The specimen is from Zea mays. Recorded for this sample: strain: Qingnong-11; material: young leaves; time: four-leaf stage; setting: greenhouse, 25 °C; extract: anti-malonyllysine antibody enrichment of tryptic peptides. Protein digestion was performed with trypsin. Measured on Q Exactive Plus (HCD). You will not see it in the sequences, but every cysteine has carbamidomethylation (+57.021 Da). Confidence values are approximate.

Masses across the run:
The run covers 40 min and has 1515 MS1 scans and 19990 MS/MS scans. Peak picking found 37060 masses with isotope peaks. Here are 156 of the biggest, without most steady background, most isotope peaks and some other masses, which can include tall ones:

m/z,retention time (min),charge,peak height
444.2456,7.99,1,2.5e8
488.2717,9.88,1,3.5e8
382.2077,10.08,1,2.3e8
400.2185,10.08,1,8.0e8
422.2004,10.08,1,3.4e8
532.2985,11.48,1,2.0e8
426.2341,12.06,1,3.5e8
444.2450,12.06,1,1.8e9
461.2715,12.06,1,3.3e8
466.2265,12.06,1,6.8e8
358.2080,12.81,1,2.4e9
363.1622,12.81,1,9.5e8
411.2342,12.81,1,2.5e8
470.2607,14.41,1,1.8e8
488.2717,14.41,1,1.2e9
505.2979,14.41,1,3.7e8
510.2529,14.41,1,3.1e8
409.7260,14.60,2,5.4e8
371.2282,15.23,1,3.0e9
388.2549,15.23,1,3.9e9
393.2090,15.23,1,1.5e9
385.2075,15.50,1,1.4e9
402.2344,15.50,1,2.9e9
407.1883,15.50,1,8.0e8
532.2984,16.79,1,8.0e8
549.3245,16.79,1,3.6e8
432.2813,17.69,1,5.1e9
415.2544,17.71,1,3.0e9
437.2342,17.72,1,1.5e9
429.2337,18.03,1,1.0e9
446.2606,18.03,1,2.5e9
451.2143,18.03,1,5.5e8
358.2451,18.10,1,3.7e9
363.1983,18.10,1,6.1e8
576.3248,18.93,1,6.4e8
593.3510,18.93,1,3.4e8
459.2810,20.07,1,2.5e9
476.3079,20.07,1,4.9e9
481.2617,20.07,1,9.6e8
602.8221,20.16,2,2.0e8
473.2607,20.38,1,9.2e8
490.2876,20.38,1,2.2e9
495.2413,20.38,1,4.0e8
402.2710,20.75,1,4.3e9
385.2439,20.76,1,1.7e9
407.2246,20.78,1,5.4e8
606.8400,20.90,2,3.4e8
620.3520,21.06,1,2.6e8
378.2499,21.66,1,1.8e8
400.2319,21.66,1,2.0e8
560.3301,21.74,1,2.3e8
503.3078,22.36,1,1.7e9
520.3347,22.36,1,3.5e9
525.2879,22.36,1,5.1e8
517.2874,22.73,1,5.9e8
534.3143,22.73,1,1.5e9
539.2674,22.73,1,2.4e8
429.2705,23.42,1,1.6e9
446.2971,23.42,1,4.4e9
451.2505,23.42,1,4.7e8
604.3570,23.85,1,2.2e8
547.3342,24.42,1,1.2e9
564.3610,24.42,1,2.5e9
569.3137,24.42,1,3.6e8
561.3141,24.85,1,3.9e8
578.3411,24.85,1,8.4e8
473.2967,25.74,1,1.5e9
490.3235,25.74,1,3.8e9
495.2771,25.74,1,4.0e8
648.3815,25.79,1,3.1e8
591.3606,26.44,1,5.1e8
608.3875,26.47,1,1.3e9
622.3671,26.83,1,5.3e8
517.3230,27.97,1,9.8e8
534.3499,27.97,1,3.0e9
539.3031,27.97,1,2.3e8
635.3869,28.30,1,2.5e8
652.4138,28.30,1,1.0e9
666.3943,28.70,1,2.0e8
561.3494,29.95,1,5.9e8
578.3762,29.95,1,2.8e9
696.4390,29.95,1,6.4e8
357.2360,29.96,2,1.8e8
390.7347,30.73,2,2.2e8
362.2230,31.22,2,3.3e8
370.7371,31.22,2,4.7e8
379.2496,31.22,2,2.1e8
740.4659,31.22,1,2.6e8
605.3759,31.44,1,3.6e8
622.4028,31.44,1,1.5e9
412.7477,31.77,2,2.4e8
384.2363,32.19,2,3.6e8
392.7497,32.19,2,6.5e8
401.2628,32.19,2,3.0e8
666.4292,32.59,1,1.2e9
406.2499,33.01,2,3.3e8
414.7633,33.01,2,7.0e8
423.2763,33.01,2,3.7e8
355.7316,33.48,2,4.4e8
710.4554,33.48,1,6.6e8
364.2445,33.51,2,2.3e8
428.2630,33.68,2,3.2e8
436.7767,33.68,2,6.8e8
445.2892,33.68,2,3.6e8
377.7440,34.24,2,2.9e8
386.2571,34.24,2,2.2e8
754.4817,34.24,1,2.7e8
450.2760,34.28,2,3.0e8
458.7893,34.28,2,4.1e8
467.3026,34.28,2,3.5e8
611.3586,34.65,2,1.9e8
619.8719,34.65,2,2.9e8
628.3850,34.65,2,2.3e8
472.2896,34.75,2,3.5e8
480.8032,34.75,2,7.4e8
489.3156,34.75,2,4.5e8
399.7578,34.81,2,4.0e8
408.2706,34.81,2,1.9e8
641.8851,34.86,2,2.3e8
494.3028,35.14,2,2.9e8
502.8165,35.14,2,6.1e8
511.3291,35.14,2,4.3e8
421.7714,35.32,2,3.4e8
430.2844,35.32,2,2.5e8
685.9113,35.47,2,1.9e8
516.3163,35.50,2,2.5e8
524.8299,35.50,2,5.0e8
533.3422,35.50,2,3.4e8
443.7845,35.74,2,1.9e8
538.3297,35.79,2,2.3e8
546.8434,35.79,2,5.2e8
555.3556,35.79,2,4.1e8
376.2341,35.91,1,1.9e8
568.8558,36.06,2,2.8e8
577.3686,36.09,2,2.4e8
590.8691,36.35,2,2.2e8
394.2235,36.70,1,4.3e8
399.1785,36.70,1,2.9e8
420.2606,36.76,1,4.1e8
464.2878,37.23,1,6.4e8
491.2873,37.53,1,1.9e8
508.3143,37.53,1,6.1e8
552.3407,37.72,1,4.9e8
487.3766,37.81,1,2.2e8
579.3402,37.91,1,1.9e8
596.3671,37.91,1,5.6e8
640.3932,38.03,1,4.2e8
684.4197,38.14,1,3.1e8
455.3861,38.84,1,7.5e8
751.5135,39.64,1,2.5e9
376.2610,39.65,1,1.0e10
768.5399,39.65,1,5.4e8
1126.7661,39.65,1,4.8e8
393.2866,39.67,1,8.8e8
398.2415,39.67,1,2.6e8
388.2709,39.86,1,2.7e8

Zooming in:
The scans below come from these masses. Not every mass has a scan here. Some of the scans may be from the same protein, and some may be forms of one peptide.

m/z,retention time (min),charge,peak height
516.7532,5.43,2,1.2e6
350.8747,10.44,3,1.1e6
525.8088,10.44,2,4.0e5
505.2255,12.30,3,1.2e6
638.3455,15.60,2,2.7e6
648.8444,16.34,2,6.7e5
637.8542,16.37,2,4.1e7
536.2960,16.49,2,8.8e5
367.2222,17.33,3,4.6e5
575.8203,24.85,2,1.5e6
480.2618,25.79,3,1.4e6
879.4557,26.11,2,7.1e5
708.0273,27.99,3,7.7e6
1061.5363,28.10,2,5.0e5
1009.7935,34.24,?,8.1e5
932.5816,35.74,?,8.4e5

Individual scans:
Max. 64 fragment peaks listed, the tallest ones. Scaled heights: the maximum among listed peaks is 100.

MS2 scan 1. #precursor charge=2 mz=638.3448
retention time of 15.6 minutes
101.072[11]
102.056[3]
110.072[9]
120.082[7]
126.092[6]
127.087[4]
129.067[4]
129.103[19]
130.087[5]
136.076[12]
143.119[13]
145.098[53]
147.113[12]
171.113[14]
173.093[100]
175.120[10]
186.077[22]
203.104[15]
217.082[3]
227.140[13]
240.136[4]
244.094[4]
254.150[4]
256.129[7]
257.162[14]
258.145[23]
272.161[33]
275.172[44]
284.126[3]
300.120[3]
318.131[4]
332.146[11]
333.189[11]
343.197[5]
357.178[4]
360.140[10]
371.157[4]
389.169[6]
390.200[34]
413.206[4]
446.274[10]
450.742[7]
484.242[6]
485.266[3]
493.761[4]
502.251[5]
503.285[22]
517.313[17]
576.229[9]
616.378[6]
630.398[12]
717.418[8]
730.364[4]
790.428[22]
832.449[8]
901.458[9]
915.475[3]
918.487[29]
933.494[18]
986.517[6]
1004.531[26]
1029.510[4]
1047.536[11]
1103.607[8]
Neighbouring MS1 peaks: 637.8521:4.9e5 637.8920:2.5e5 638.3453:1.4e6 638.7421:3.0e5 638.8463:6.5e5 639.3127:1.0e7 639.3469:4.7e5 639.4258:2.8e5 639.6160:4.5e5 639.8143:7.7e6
Fragment assignments: 147.113 (y1), 275.172 (y2), 390.200 (y3), 503.285 (y4), 616.378 (y5), 717.418 (y6), 832.449 (y7), 933.494 (y8), 1004.531 (y9), 1103.607 (y10), 173.093 (b2), 272.161 (b3), 343.197 (b4), 129.103 (y1-H2O), 130.087 (y1-NH3), 257.162 (y2-H2O), 258.145 (y2-NH3), 915.475 (y8-H2O), 986.517 (y9-H2O), 493.761 (y9-H2O 2+), 254.150 (b3-H2O), 145.098 (a2), 143.119 (int AV-CO), 171.113 (int AV), 217.082 (int TD), 244.094 (int N[Deamidated]Q), 300.120 (int TDT-H2O), 318.131 (int TDT), 357.178 (int LN[Deamidated]Q), 389.169 (int ATDT), 101.072 (imm(Q))
Ranking:
1. TAVATDTILN[Deamidated]QK (prob. 0.99)
Protein: ATP synthase subunit alpha, chloroplastic (atpA, P05022)

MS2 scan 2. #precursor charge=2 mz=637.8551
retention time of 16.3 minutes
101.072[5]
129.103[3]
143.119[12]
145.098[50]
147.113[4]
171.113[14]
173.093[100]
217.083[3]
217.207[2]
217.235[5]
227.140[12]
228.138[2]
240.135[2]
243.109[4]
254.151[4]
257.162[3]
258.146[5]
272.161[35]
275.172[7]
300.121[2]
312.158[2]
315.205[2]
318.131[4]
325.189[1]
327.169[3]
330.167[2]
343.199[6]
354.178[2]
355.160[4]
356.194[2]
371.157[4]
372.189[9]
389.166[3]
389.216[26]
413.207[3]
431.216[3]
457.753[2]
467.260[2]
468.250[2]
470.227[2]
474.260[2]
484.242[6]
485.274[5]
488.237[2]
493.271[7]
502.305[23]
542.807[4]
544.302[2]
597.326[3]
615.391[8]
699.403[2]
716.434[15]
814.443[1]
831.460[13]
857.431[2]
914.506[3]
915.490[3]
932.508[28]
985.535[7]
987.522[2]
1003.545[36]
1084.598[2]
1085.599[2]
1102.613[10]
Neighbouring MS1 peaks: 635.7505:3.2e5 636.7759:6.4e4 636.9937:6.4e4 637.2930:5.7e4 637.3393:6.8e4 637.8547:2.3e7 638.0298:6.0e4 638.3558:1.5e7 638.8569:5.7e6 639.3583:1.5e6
Relative to scan 1, the neutral mass is about 0.98 Da lighter. Shared peaks include scan 1's b2, b3, b4, y1 and y2. Moved by the same mass: that scan's y3 to 389.216, y4 to 502.305, y6 to 716.434, y7 to 831.460, y8 to 932.508.
Fragment assignments: 147.113 (y1), 275.172 (y2), 389.216 (y3), 502.305 (y4), 716.434 (y6), 831.460 (y7), 932.508 (y8), 1003.545 (y9), 1102.613 (y10), 173.093 (b2), 272.161 (b3), 343.199 (b4), 129.103 (y1-H2O), 257.162 (y2-H2O), 258.146 (y2-NH3), 372.189 (y3-NH3), 485.274 (y4-NH3), 699.403 (y6-NH3), 914.506 (y8-H2O), 915.490 (y8-NH3), 457.753 (y8-H2O 2+), 985.535 (y9-H2O), 493.271 (y9-H2O 2+), 1084.598 (y10-H2O), 542.807 (y10-H2O 2+), 254.151 (b3-H2O), 325.189 (b4-H2O), 145.098 (a2), 315.205 (a4), 143.119 (int AV-CO), 171.113 (int AV), 217.083 (int TD), 228.138 (int LN), 243.109 (int NQ), 300.121 (int TDT-H2O), 312.158 (int DTI-H2O), 318.131 (int TDT), 330.167 (int DTI), 356.194 (int LNQ), 389.166 (int ATDT), 431.216 (int TDTI), 101.072 (imm(Q)), 1085.599 (y10-H2O isotope)
Ranking:
1. TAVATDTILNQK (prob. 0.99)
Protein: ATP synthase subunit alpha, chloroplastic (atpA, P05022)

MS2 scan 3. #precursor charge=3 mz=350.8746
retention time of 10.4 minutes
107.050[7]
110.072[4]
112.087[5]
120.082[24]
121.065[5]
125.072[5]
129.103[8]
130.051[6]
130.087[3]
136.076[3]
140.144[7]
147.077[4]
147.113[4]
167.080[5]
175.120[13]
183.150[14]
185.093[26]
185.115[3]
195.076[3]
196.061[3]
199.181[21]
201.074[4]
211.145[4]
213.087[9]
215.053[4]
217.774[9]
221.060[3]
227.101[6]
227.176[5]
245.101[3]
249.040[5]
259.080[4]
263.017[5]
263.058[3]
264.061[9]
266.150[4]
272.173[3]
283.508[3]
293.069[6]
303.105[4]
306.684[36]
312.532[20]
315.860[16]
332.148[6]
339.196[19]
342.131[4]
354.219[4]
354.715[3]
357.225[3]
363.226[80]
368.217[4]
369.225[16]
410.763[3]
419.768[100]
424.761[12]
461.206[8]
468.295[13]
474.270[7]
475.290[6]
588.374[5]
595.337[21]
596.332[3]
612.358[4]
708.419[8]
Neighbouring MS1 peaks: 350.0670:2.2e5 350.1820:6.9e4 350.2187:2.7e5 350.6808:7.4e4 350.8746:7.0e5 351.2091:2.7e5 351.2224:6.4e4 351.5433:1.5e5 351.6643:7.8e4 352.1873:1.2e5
Fragment assignments: 175.120 (y1), 272.173 (y2), 369.225 (y3), 185.115 (y3 2+), 612.358 (y5), 306.684 (y5 2+), 363.226 (y6 2+), 419.768 (y7 2+), 468.295 (y8 2+), 312.532 (y8 3+), 213.087 (b2), 595.337 (y5-NH3), 708.419 (y6-NH3), 354.219 (y6-H2O 2+), 354.715 (y6-NH3 2+), 410.763 (y7-H2O 2+), 195.076 (b2-H2O), 185.093 (a2), 183.150 (int PI-CO), 199.181 (int II-CO), 211.145 (int PI), 227.176 (int II), 357.225 (int ISR), 112.087 (imm(R-NH3)), 596.332 (y5-NH3 isotope)
Ranking:
1. DPIISRPPR (prob. 0.99)
Protein: Bowman-Birk type bran trypsin inhibitor (ZEAMMB73_Zm00001d003304, A0A1D6E8G8)

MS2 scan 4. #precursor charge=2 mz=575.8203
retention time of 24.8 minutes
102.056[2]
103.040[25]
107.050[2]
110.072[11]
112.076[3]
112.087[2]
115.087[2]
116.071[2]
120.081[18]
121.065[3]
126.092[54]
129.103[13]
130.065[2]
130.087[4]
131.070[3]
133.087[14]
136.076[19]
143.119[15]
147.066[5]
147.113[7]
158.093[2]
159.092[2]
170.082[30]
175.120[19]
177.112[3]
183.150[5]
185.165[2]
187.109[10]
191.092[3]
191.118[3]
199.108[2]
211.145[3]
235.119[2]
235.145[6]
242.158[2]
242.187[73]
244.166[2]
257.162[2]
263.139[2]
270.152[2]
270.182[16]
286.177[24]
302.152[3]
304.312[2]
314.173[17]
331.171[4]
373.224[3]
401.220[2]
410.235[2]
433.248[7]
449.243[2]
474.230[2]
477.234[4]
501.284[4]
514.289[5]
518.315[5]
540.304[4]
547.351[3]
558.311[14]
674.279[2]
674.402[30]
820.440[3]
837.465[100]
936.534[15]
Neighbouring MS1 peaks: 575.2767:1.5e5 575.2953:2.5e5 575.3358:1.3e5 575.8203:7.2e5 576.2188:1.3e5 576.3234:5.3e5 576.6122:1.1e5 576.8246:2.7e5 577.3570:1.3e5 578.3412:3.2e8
Fragment assignments: 175.120 (y1), 518.315 (y4), 674.402 (y6), 837.465 (y7), 936.534 (y8), 314.173 (b2), 477.234 (b3), 158.093 (y1-NH3), 257.162 (y2-NH3), 501.284 (y4-NH3), 820.440 (y7-NH3), 187.109 (a1), 286.177 (a2), 449.243 (a3), 235.145 (int VY-CO), 263.139 (int VY), 302.152 (int GPF), 401.220 (int VGPF), 112.087 (imm(R-NH3)), 120.081 (imm(F)), 136.076 (imm(Y))
Ranking:
1. K[Malonyl]VYVGPFVR (prob. 0.99)
Protein: Polyadenylate-binding protein (PAB2, A0A3L6E5D4)

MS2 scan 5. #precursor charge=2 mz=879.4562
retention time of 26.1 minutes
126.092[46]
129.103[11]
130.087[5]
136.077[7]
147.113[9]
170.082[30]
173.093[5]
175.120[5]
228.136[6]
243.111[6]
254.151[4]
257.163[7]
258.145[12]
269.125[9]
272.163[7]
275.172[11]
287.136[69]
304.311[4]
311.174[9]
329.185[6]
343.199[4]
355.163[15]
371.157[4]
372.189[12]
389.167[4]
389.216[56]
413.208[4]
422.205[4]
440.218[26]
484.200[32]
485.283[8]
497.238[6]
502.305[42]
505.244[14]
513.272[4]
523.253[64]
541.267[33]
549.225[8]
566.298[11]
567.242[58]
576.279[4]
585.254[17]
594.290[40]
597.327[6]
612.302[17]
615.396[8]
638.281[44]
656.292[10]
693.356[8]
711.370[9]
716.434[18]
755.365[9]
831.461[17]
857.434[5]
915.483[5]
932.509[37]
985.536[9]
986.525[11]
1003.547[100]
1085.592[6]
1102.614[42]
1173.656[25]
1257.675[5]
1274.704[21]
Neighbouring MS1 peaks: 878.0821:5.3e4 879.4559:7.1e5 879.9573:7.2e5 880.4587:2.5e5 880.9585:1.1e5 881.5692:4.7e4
Compared with scan 2, the neutral mass is about 483.20 Da heavier. Shared peaks include scan 2's y2, y3, y4, y6, y7, y8, y9 and y10. Moved by the same mass: that scan's b2 to 656.292 (b6 here), b3 to 755.365 (b7 here).
Fragment assignments: 147.113 (y1), 275.172 (y2), 389.216 (y3), 502.305 (y4), 716.434 (y6), 831.461 (y7), 932.509 (y8), 1003.547 (y9), 1102.614 (y10), 1173.656 (y11), 1274.704 (y12), 484.200 (b4), 585.254 (b5), 656.292 (b6), 755.365 (b7), 129.103 (y1-H2O), 130.087 (y1-NH3), 257.163 (y2-H2O), 258.145 (y2-NH3), 372.189 (y3-NH3), 915.483 (y8-NH3), 985.536 (y9-H2O), 986.525 (y9-NH3), 1085.592 (y10-NH3), 1257.675 (y12-NH3), 567.242 (b5-H2O), 638.281 (b6-H2O), 173.093 (int TA), 228.136 (int LN), 243.111 (int NQ), 254.151 (int TAV-H2O), 272.163 (int TAV), 343.199 (int TAVA), 389.167 (int ATDT)
Ranking:
1. [Gln->pyro-Glu]-QTGK[Malonyl]TAVATDTILNQK (prob. 0.99)
Protein: ATP synthase subunit alpha, chloroplastic (atpA, P05022)

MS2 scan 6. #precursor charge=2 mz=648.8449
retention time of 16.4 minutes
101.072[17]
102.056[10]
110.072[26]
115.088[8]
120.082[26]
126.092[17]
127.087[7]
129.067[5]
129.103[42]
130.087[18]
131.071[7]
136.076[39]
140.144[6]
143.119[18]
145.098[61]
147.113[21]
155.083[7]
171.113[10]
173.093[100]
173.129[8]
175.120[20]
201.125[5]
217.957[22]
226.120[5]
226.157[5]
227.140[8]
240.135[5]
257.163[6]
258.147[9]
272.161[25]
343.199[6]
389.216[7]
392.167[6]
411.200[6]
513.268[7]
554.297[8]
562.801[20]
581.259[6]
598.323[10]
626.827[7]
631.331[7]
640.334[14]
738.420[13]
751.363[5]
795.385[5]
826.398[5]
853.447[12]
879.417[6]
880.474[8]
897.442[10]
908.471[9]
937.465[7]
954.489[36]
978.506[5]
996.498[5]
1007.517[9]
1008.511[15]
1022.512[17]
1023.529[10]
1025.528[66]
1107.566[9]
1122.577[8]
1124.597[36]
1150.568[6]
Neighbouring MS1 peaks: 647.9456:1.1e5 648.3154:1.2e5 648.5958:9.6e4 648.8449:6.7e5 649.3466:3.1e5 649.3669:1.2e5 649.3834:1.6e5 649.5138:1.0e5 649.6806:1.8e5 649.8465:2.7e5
Against scan 2, the neutral mass is about 21.98 Da heavier. Shared peaks include that scan's b2, b3, b4, y1 and y3. Moved by the same mass: that scan's y7 to 853.447, y8 to 954.489, y9 to 1025.528, y10 to 1124.597.
Fragment assignments: 147.113 (y1), 389.216 (y3), 853.447 (y7), 954.489 (y8), 1025.528 (y9), 513.268 (y9 2+), 1124.597 (y10), 562.801 (y10 2+), 598.323 (y11 2+), 173.093 (b2), 272.161 (b3), 343.199 (b4), 581.259 (b6), 795.385 (b8), 908.471 (b9), 1022.512 (b10), 1150.568 (b11), 129.103 (y1-H2O), 130.087 (y1-NH3), 257.163 (y2-H2O), 258.147 (y2-NH3), 937.465 (y8-NH3), 1007.517 (y9-H2O), 1008.511 (y9-NH3), 1107.566 (y10-NH3), 155.083 (b2-H2O), 145.098 (a2), 880.474 (a9), 1122.577 (a11), 640.334 (parent-NH3 2+), 143.119 (int AV-CO), 171.113 (int AV), 101.072 (imm(Q)), 1023.529 (b10 isotope)
Ranking:
1. TAVATDTILNQK with a sodium ion in place of a proton (+21.982 Da) (unlocalised) (prob. 0.90)
Protein: ATP synthase subunit alpha, chloroplastic (atpA, P05022)

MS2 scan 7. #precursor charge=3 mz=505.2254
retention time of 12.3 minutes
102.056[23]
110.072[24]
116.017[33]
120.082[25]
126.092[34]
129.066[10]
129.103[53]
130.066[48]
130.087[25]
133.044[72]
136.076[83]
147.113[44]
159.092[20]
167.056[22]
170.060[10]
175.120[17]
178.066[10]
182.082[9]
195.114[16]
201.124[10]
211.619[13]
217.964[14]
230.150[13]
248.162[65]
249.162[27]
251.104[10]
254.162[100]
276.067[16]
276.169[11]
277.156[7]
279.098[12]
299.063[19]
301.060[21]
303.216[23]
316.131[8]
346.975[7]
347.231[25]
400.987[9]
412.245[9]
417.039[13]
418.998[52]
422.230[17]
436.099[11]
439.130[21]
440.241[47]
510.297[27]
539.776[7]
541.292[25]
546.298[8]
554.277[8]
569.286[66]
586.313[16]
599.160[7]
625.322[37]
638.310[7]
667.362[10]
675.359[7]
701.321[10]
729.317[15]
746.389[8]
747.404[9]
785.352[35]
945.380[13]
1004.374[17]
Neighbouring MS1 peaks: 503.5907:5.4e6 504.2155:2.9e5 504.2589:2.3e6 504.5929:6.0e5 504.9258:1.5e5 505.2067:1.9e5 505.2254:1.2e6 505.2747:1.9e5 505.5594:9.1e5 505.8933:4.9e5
Fragment assignments: 147.113 (y1), 248.162 (y2), 347.231 (y3), 510.297 (y4), 625.322 (y5), 785.352 (y6), 945.380 (y7), 254.162 (b2), 440.241 (b3), 569.286 (b4), 729.317 (b5), 1004.374 (b7), 129.103 (y1-H2O), 130.087 (y1-NH3), 230.150 (y2-H2O), 422.230 (b3-H2O), 211.619 (b3-H2O 2+), 412.245 (a3), 541.292 (a4), 701.321 (a5), 201.124 (int VT), 251.104 (int DY-CO), 276.067 (int CD), 279.098 (int DY), 316.131 (int WE), 436.099 (int CCD), 439.130 (int CDY), 599.160 (int CCDY), 102.056 (imm(E)), 133.044 (imm(C(cam))), 136.076 (imm(Y)), 159.092 (imm(W)), 249.162 (y2 isotope)
Ranking:
1. RPWECCDYVTK (prob. 0.99)
Protein: Bowman-Birk type bran trypsin inhibitor (ZEAMMB73_Zm00001d003304, A0A1D6E8G8)

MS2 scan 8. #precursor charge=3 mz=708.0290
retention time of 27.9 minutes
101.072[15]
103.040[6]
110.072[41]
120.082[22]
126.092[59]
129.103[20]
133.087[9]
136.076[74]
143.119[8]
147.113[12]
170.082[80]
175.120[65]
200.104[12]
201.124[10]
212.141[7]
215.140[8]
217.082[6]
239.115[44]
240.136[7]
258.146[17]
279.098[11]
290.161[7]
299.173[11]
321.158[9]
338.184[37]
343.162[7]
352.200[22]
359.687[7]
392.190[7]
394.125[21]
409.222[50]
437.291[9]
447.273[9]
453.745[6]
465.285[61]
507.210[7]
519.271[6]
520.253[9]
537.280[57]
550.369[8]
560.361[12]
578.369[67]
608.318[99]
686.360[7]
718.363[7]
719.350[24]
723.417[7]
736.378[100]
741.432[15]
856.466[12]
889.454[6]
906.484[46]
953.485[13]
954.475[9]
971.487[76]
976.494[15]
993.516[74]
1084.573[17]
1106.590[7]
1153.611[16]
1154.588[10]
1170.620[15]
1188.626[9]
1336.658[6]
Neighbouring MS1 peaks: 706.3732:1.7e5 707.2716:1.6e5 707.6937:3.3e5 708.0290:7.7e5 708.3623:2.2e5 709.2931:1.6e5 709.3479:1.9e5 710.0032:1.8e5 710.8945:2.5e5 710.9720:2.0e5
Fragment assignments: 175.120 (y1), 338.184 (y2), 409.222 (y3), 537.280 (y4), 608.318 (y5), 736.378 (y6), 239.115 (b2), 352.200 (b3), 465.285 (b4), 578.369 (b5), 741.432 (b6), 856.466 (b7), 971.487 (b8), 1084.573 (b9), 321.158 (y2-NH3), 519.271 (y4-H2O), 520.253 (y4-NH3), 719.350 (y6-NH3), 447.273 (b4-H2O), 560.361 (b5-H2O), 723.417 (b6-H2O), 953.485 (b8-H2O), 437.291 (a4), 550.369 (a5), 200.104 (int QA), 201.124 (int LS), 215.140 (int TL), 279.098 (int YD), 343.162 (int K[Malonyl]Q), 392.190 (int IYD), 394.125 (int YDD), 507.210 (int IYDD), 101.072 (imm(Q)), 110.072 (imm(H)), 136.076 (imm(Y)), 954.475 (b8-H2O isotope)
Ranking:
1. HTLIIYDDLSK[Malonyl]QAQAYR as its M+1 isotope (prob. 0.90)
Protein: ATP synthase subunit alpha, chloroplastic (atpA, P05022)

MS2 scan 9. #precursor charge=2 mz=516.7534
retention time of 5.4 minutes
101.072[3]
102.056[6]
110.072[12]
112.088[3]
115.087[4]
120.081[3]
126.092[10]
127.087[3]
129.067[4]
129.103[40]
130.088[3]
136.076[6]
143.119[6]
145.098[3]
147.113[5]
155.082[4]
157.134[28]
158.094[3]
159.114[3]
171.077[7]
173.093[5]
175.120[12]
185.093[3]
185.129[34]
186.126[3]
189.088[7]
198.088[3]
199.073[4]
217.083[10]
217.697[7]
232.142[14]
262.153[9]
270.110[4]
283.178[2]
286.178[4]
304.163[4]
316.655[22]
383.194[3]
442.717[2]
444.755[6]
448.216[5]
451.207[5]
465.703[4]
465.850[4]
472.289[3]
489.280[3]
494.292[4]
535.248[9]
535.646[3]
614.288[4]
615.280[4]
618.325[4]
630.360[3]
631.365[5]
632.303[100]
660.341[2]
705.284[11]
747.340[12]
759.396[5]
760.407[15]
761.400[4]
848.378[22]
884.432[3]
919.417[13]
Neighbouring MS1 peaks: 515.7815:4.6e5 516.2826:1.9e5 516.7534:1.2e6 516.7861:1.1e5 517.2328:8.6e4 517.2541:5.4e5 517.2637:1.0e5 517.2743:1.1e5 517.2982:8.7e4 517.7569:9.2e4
Fragment assignments: 175.120 (y1), 262.153 (y2), 448.216 (y4), 535.248 (y5), 632.303 (y6), 316.655 (y6 2+), 848.378 (y8), 919.417 (y9), 185.129 (b2), 286.178 (b3), 158.094 (y1-NH3), 614.288 (y6-H2O), 615.280 (y6-NH3), 451.207 (y9-H2O 2+), 383.194 (b4-H2O), 157.134 (a2), 145.098 (int AT-CO), 155.082 (int AT-H2O), 173.093 (int AT), 185.093 (int PS), 189.088 (int TD-CO), 199.073 (int TD-H2O), 217.083 (int TD), 102.056 (imm(E)), 112.088 (imm(R-NH3))
Ranking:
1. IATDPSGESR (prob. 0.99)
Protein: Polyadenylate-binding protein (PAB2, A0A3L6E5D4)

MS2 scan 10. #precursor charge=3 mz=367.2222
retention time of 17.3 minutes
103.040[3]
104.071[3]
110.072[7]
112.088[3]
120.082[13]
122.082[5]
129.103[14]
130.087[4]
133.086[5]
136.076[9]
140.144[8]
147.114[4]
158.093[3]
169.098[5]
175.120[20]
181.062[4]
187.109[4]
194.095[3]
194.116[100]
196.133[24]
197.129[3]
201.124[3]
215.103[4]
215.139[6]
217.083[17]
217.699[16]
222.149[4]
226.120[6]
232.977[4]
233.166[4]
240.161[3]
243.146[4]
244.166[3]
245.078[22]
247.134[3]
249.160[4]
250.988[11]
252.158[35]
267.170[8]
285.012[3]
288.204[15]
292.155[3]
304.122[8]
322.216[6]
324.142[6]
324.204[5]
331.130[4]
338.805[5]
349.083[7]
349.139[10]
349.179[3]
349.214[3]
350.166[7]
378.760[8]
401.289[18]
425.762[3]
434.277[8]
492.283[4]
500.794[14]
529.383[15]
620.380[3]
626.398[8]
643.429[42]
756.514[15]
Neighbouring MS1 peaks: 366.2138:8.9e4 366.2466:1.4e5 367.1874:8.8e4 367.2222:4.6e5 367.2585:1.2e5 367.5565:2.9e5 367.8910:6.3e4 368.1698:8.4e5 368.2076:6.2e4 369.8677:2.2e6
Fragment assignments: 175.120 (y1), 288.204 (y2), 401.289 (y3), 529.383 (y4), 643.429 (y5), 322.216 (y5 2+), 756.514 (y6), 378.760 (y6 2+), 500.794 (y8 2+), 215.103 (b2), 158.093 (y1-NH3), 626.398 (y5-NH3), 434.277 (y7-H2O 2+), 492.283 (y8-NH3 2+), 187.109 (a2), 112.088 (imm(R-NH3))
Ranking:
1. VDEINKILR (prob. 0.99)
Protein: ATP synthase subunit alpha, chloroplastic (atpA, P05022)

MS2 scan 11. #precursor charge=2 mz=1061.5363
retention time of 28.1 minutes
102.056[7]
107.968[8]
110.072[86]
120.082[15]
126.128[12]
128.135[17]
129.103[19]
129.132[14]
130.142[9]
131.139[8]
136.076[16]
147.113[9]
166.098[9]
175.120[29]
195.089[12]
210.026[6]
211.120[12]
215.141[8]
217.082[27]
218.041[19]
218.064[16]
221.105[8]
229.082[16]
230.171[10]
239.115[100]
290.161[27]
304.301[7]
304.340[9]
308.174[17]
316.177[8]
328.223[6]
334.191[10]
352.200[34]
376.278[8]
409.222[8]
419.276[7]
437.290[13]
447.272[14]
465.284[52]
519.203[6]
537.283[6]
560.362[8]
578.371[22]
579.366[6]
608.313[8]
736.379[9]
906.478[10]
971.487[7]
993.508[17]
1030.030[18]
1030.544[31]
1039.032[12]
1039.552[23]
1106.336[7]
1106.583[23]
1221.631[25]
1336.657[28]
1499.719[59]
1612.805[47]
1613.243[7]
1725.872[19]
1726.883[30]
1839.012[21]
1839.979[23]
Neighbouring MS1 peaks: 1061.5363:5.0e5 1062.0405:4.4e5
Fragment assignments: 175.120 (y1), 409.222 (y3), 537.283 (y4), 608.313 (y5), 736.379 (y6), 239.115 (b2), 352.200 (b3), 465.284 (b4), 578.371 (b5), 971.487 (b8), 221.105 (b2-H2O), 334.191 (b3-H2O), 447.272 (b4-H2O), 560.362 (b5-H2O), 211.120 (a2), 437.290 (a4), 328.223 (int TLI), 110.072 (imm(H)), 136.076 (imm(Y)), 579.366 (b5 isotope)
Ranking:
1. HTLIIYDDLSK[Malonyl]QAQAYR as its M+1 isotope (prob. 0.90)
Protein: ATP synthase subunit alpha, chloroplastic (atpA, P05022)

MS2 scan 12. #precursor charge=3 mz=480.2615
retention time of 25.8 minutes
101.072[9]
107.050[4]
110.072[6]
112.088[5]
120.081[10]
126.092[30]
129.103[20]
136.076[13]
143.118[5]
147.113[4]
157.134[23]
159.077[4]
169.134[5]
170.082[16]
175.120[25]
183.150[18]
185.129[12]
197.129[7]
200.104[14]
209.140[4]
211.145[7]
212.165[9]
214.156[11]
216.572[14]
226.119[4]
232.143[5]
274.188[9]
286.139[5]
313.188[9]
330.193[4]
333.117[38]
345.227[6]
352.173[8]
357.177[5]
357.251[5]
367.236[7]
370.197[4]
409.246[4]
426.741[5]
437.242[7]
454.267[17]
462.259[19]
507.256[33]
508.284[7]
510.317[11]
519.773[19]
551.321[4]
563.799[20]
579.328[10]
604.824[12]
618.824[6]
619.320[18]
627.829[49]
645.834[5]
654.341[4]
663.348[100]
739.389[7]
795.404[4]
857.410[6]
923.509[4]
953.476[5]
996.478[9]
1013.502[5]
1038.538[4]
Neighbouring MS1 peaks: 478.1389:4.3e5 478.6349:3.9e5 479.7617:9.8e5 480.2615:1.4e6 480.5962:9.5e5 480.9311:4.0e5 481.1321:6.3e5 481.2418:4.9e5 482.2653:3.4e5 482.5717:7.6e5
Fragment assignments: 175.120 (y1), 232.143 (y2), 345.227 (y3), 579.328 (y5), 1013.502 (y9), 507.256 (y9 2+), 563.799 (y10 2+), 627.829 (y11 2+), 663.348 (y12 2+), 185.129 (b2), 313.188 (b3), 996.478 (y9-NH3), 618.824 (y11-H2O 2+), 619.320 (y11-NH3 2+), 654.341 (y12-H2O 2+), 409.246 (b4-NH3), 157.134 (a2), 169.134 (int PV-CO), 183.150 (int IP-CO), 197.129 (int PV), 200.104 (int AQ), 211.145 (int IP), 101.072 (imm(Q)), 112.088 (imm(R-NH3)), 136.076 (imm(Y))
Ranking:
1. IAQIPVSEAYLGR plus a sodium ion in place of a proton (+21.982 Da), site not determined (prob. 0.90)
Protein: ATP synthase subunit alpha, chloroplastic (atpA, P05022)

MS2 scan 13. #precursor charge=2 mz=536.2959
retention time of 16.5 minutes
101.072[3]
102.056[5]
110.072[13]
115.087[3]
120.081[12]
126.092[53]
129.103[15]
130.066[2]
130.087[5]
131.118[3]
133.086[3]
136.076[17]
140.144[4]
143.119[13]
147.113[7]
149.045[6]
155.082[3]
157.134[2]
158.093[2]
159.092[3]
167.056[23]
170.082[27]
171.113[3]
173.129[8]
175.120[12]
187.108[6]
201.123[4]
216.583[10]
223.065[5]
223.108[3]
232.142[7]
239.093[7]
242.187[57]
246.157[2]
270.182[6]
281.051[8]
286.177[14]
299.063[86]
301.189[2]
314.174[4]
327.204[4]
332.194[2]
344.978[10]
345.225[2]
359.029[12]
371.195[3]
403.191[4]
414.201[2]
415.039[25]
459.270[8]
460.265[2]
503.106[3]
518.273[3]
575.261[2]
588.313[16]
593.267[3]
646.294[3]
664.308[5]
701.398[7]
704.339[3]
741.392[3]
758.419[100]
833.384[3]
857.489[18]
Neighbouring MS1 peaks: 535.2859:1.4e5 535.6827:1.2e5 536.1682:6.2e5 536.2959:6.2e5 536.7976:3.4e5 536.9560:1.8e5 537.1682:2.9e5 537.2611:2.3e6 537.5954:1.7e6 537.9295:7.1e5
Fragment assignments: 175.120 (y1), 232.142 (y2), 345.225 (y3), 459.270 (y4), 588.313 (y5), 701.398 (y6), 758.419 (y7), 857.489 (y8), 314.174 (b2), 371.195 (b3), 158.093 (y1-NH3), 741.392 (y7-NH3), 187.108 (a1), 286.177 (a2), 270.182 (int VGI), 414.201 (int GIEN), 102.056 (imm(E))
Ranking:
1. K[Malonyl]VGIENIGR (prob. 0.99)
Protein: ATP synthase subunit alpha, chloroplastic (atpA, P05022)

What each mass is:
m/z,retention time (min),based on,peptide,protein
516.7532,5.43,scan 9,IATDPSGESR,PAB2
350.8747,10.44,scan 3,DPIISRPPR,Bowman-Birk type bran trypsin inhibitor (A0A1D6E8G8)
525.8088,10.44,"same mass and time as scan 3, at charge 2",DPIISRPPR,Bowman-Birk type bran trypsin inhibitor (A0A1D6E8G8)
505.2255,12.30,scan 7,RPWECCDYVTK,Bowman-Birk type bran trypsin inhibitor (A0A1D6E8G8)
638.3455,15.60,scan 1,TAVATDTILN[Deamidated]QK,atpA
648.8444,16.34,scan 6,TAVATDTILNQK with a sodium ion in place of a proton (+21.982 Da) (unlocalised),atpA
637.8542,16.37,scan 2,TAVATDTILNQK,atpA
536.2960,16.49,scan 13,K[Malonyl]VGIENIGR,atpA
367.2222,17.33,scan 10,VDEINKILR,atpA
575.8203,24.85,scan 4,K[Malonyl]VYVGPFVR,PAB2
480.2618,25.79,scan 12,IAQIPVSEAYLGR with a sodium ion in place of a proton (+21.982 Da); the site is not settled,atpA
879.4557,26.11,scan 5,[Gln->pyro-Glu]-QTGK[Malonyl]TAVATDTILNQK,atpA
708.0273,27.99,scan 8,HTLIIYDDLSK[Malonyl]QAQAYR as its M+1 isotope,atpA
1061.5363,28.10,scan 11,HTLIIYDDLSK[Malonyl]QAQAYR as its M+1 isotope,atpA
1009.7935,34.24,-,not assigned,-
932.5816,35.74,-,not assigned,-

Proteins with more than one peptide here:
- Scans 1, 2, 5, 6, 8, 10, 11, 12 and 13: 6 peptides of ATP synthase subunit alpha, chloroplastic (atpA, P05022). These scans cover residues 6-14, 23-31, 95-107, 173-188 and 256-272 of its 507 residues.
- Scans 3 and 7: 2 peptides of Bowman-Birk type bran trypsin inhibitor (ZEAMMB73_Zm00001d003304, A0A1D6E8G8). These scans cover residues 77-96 of its 216 residues.
- Scans 4 and 9: 2 peptides of Polyadenylate-binding protein (PAB2, A0A3L6E5D4). These scans cover residues 46-55 and 84-92 of its 549 residues.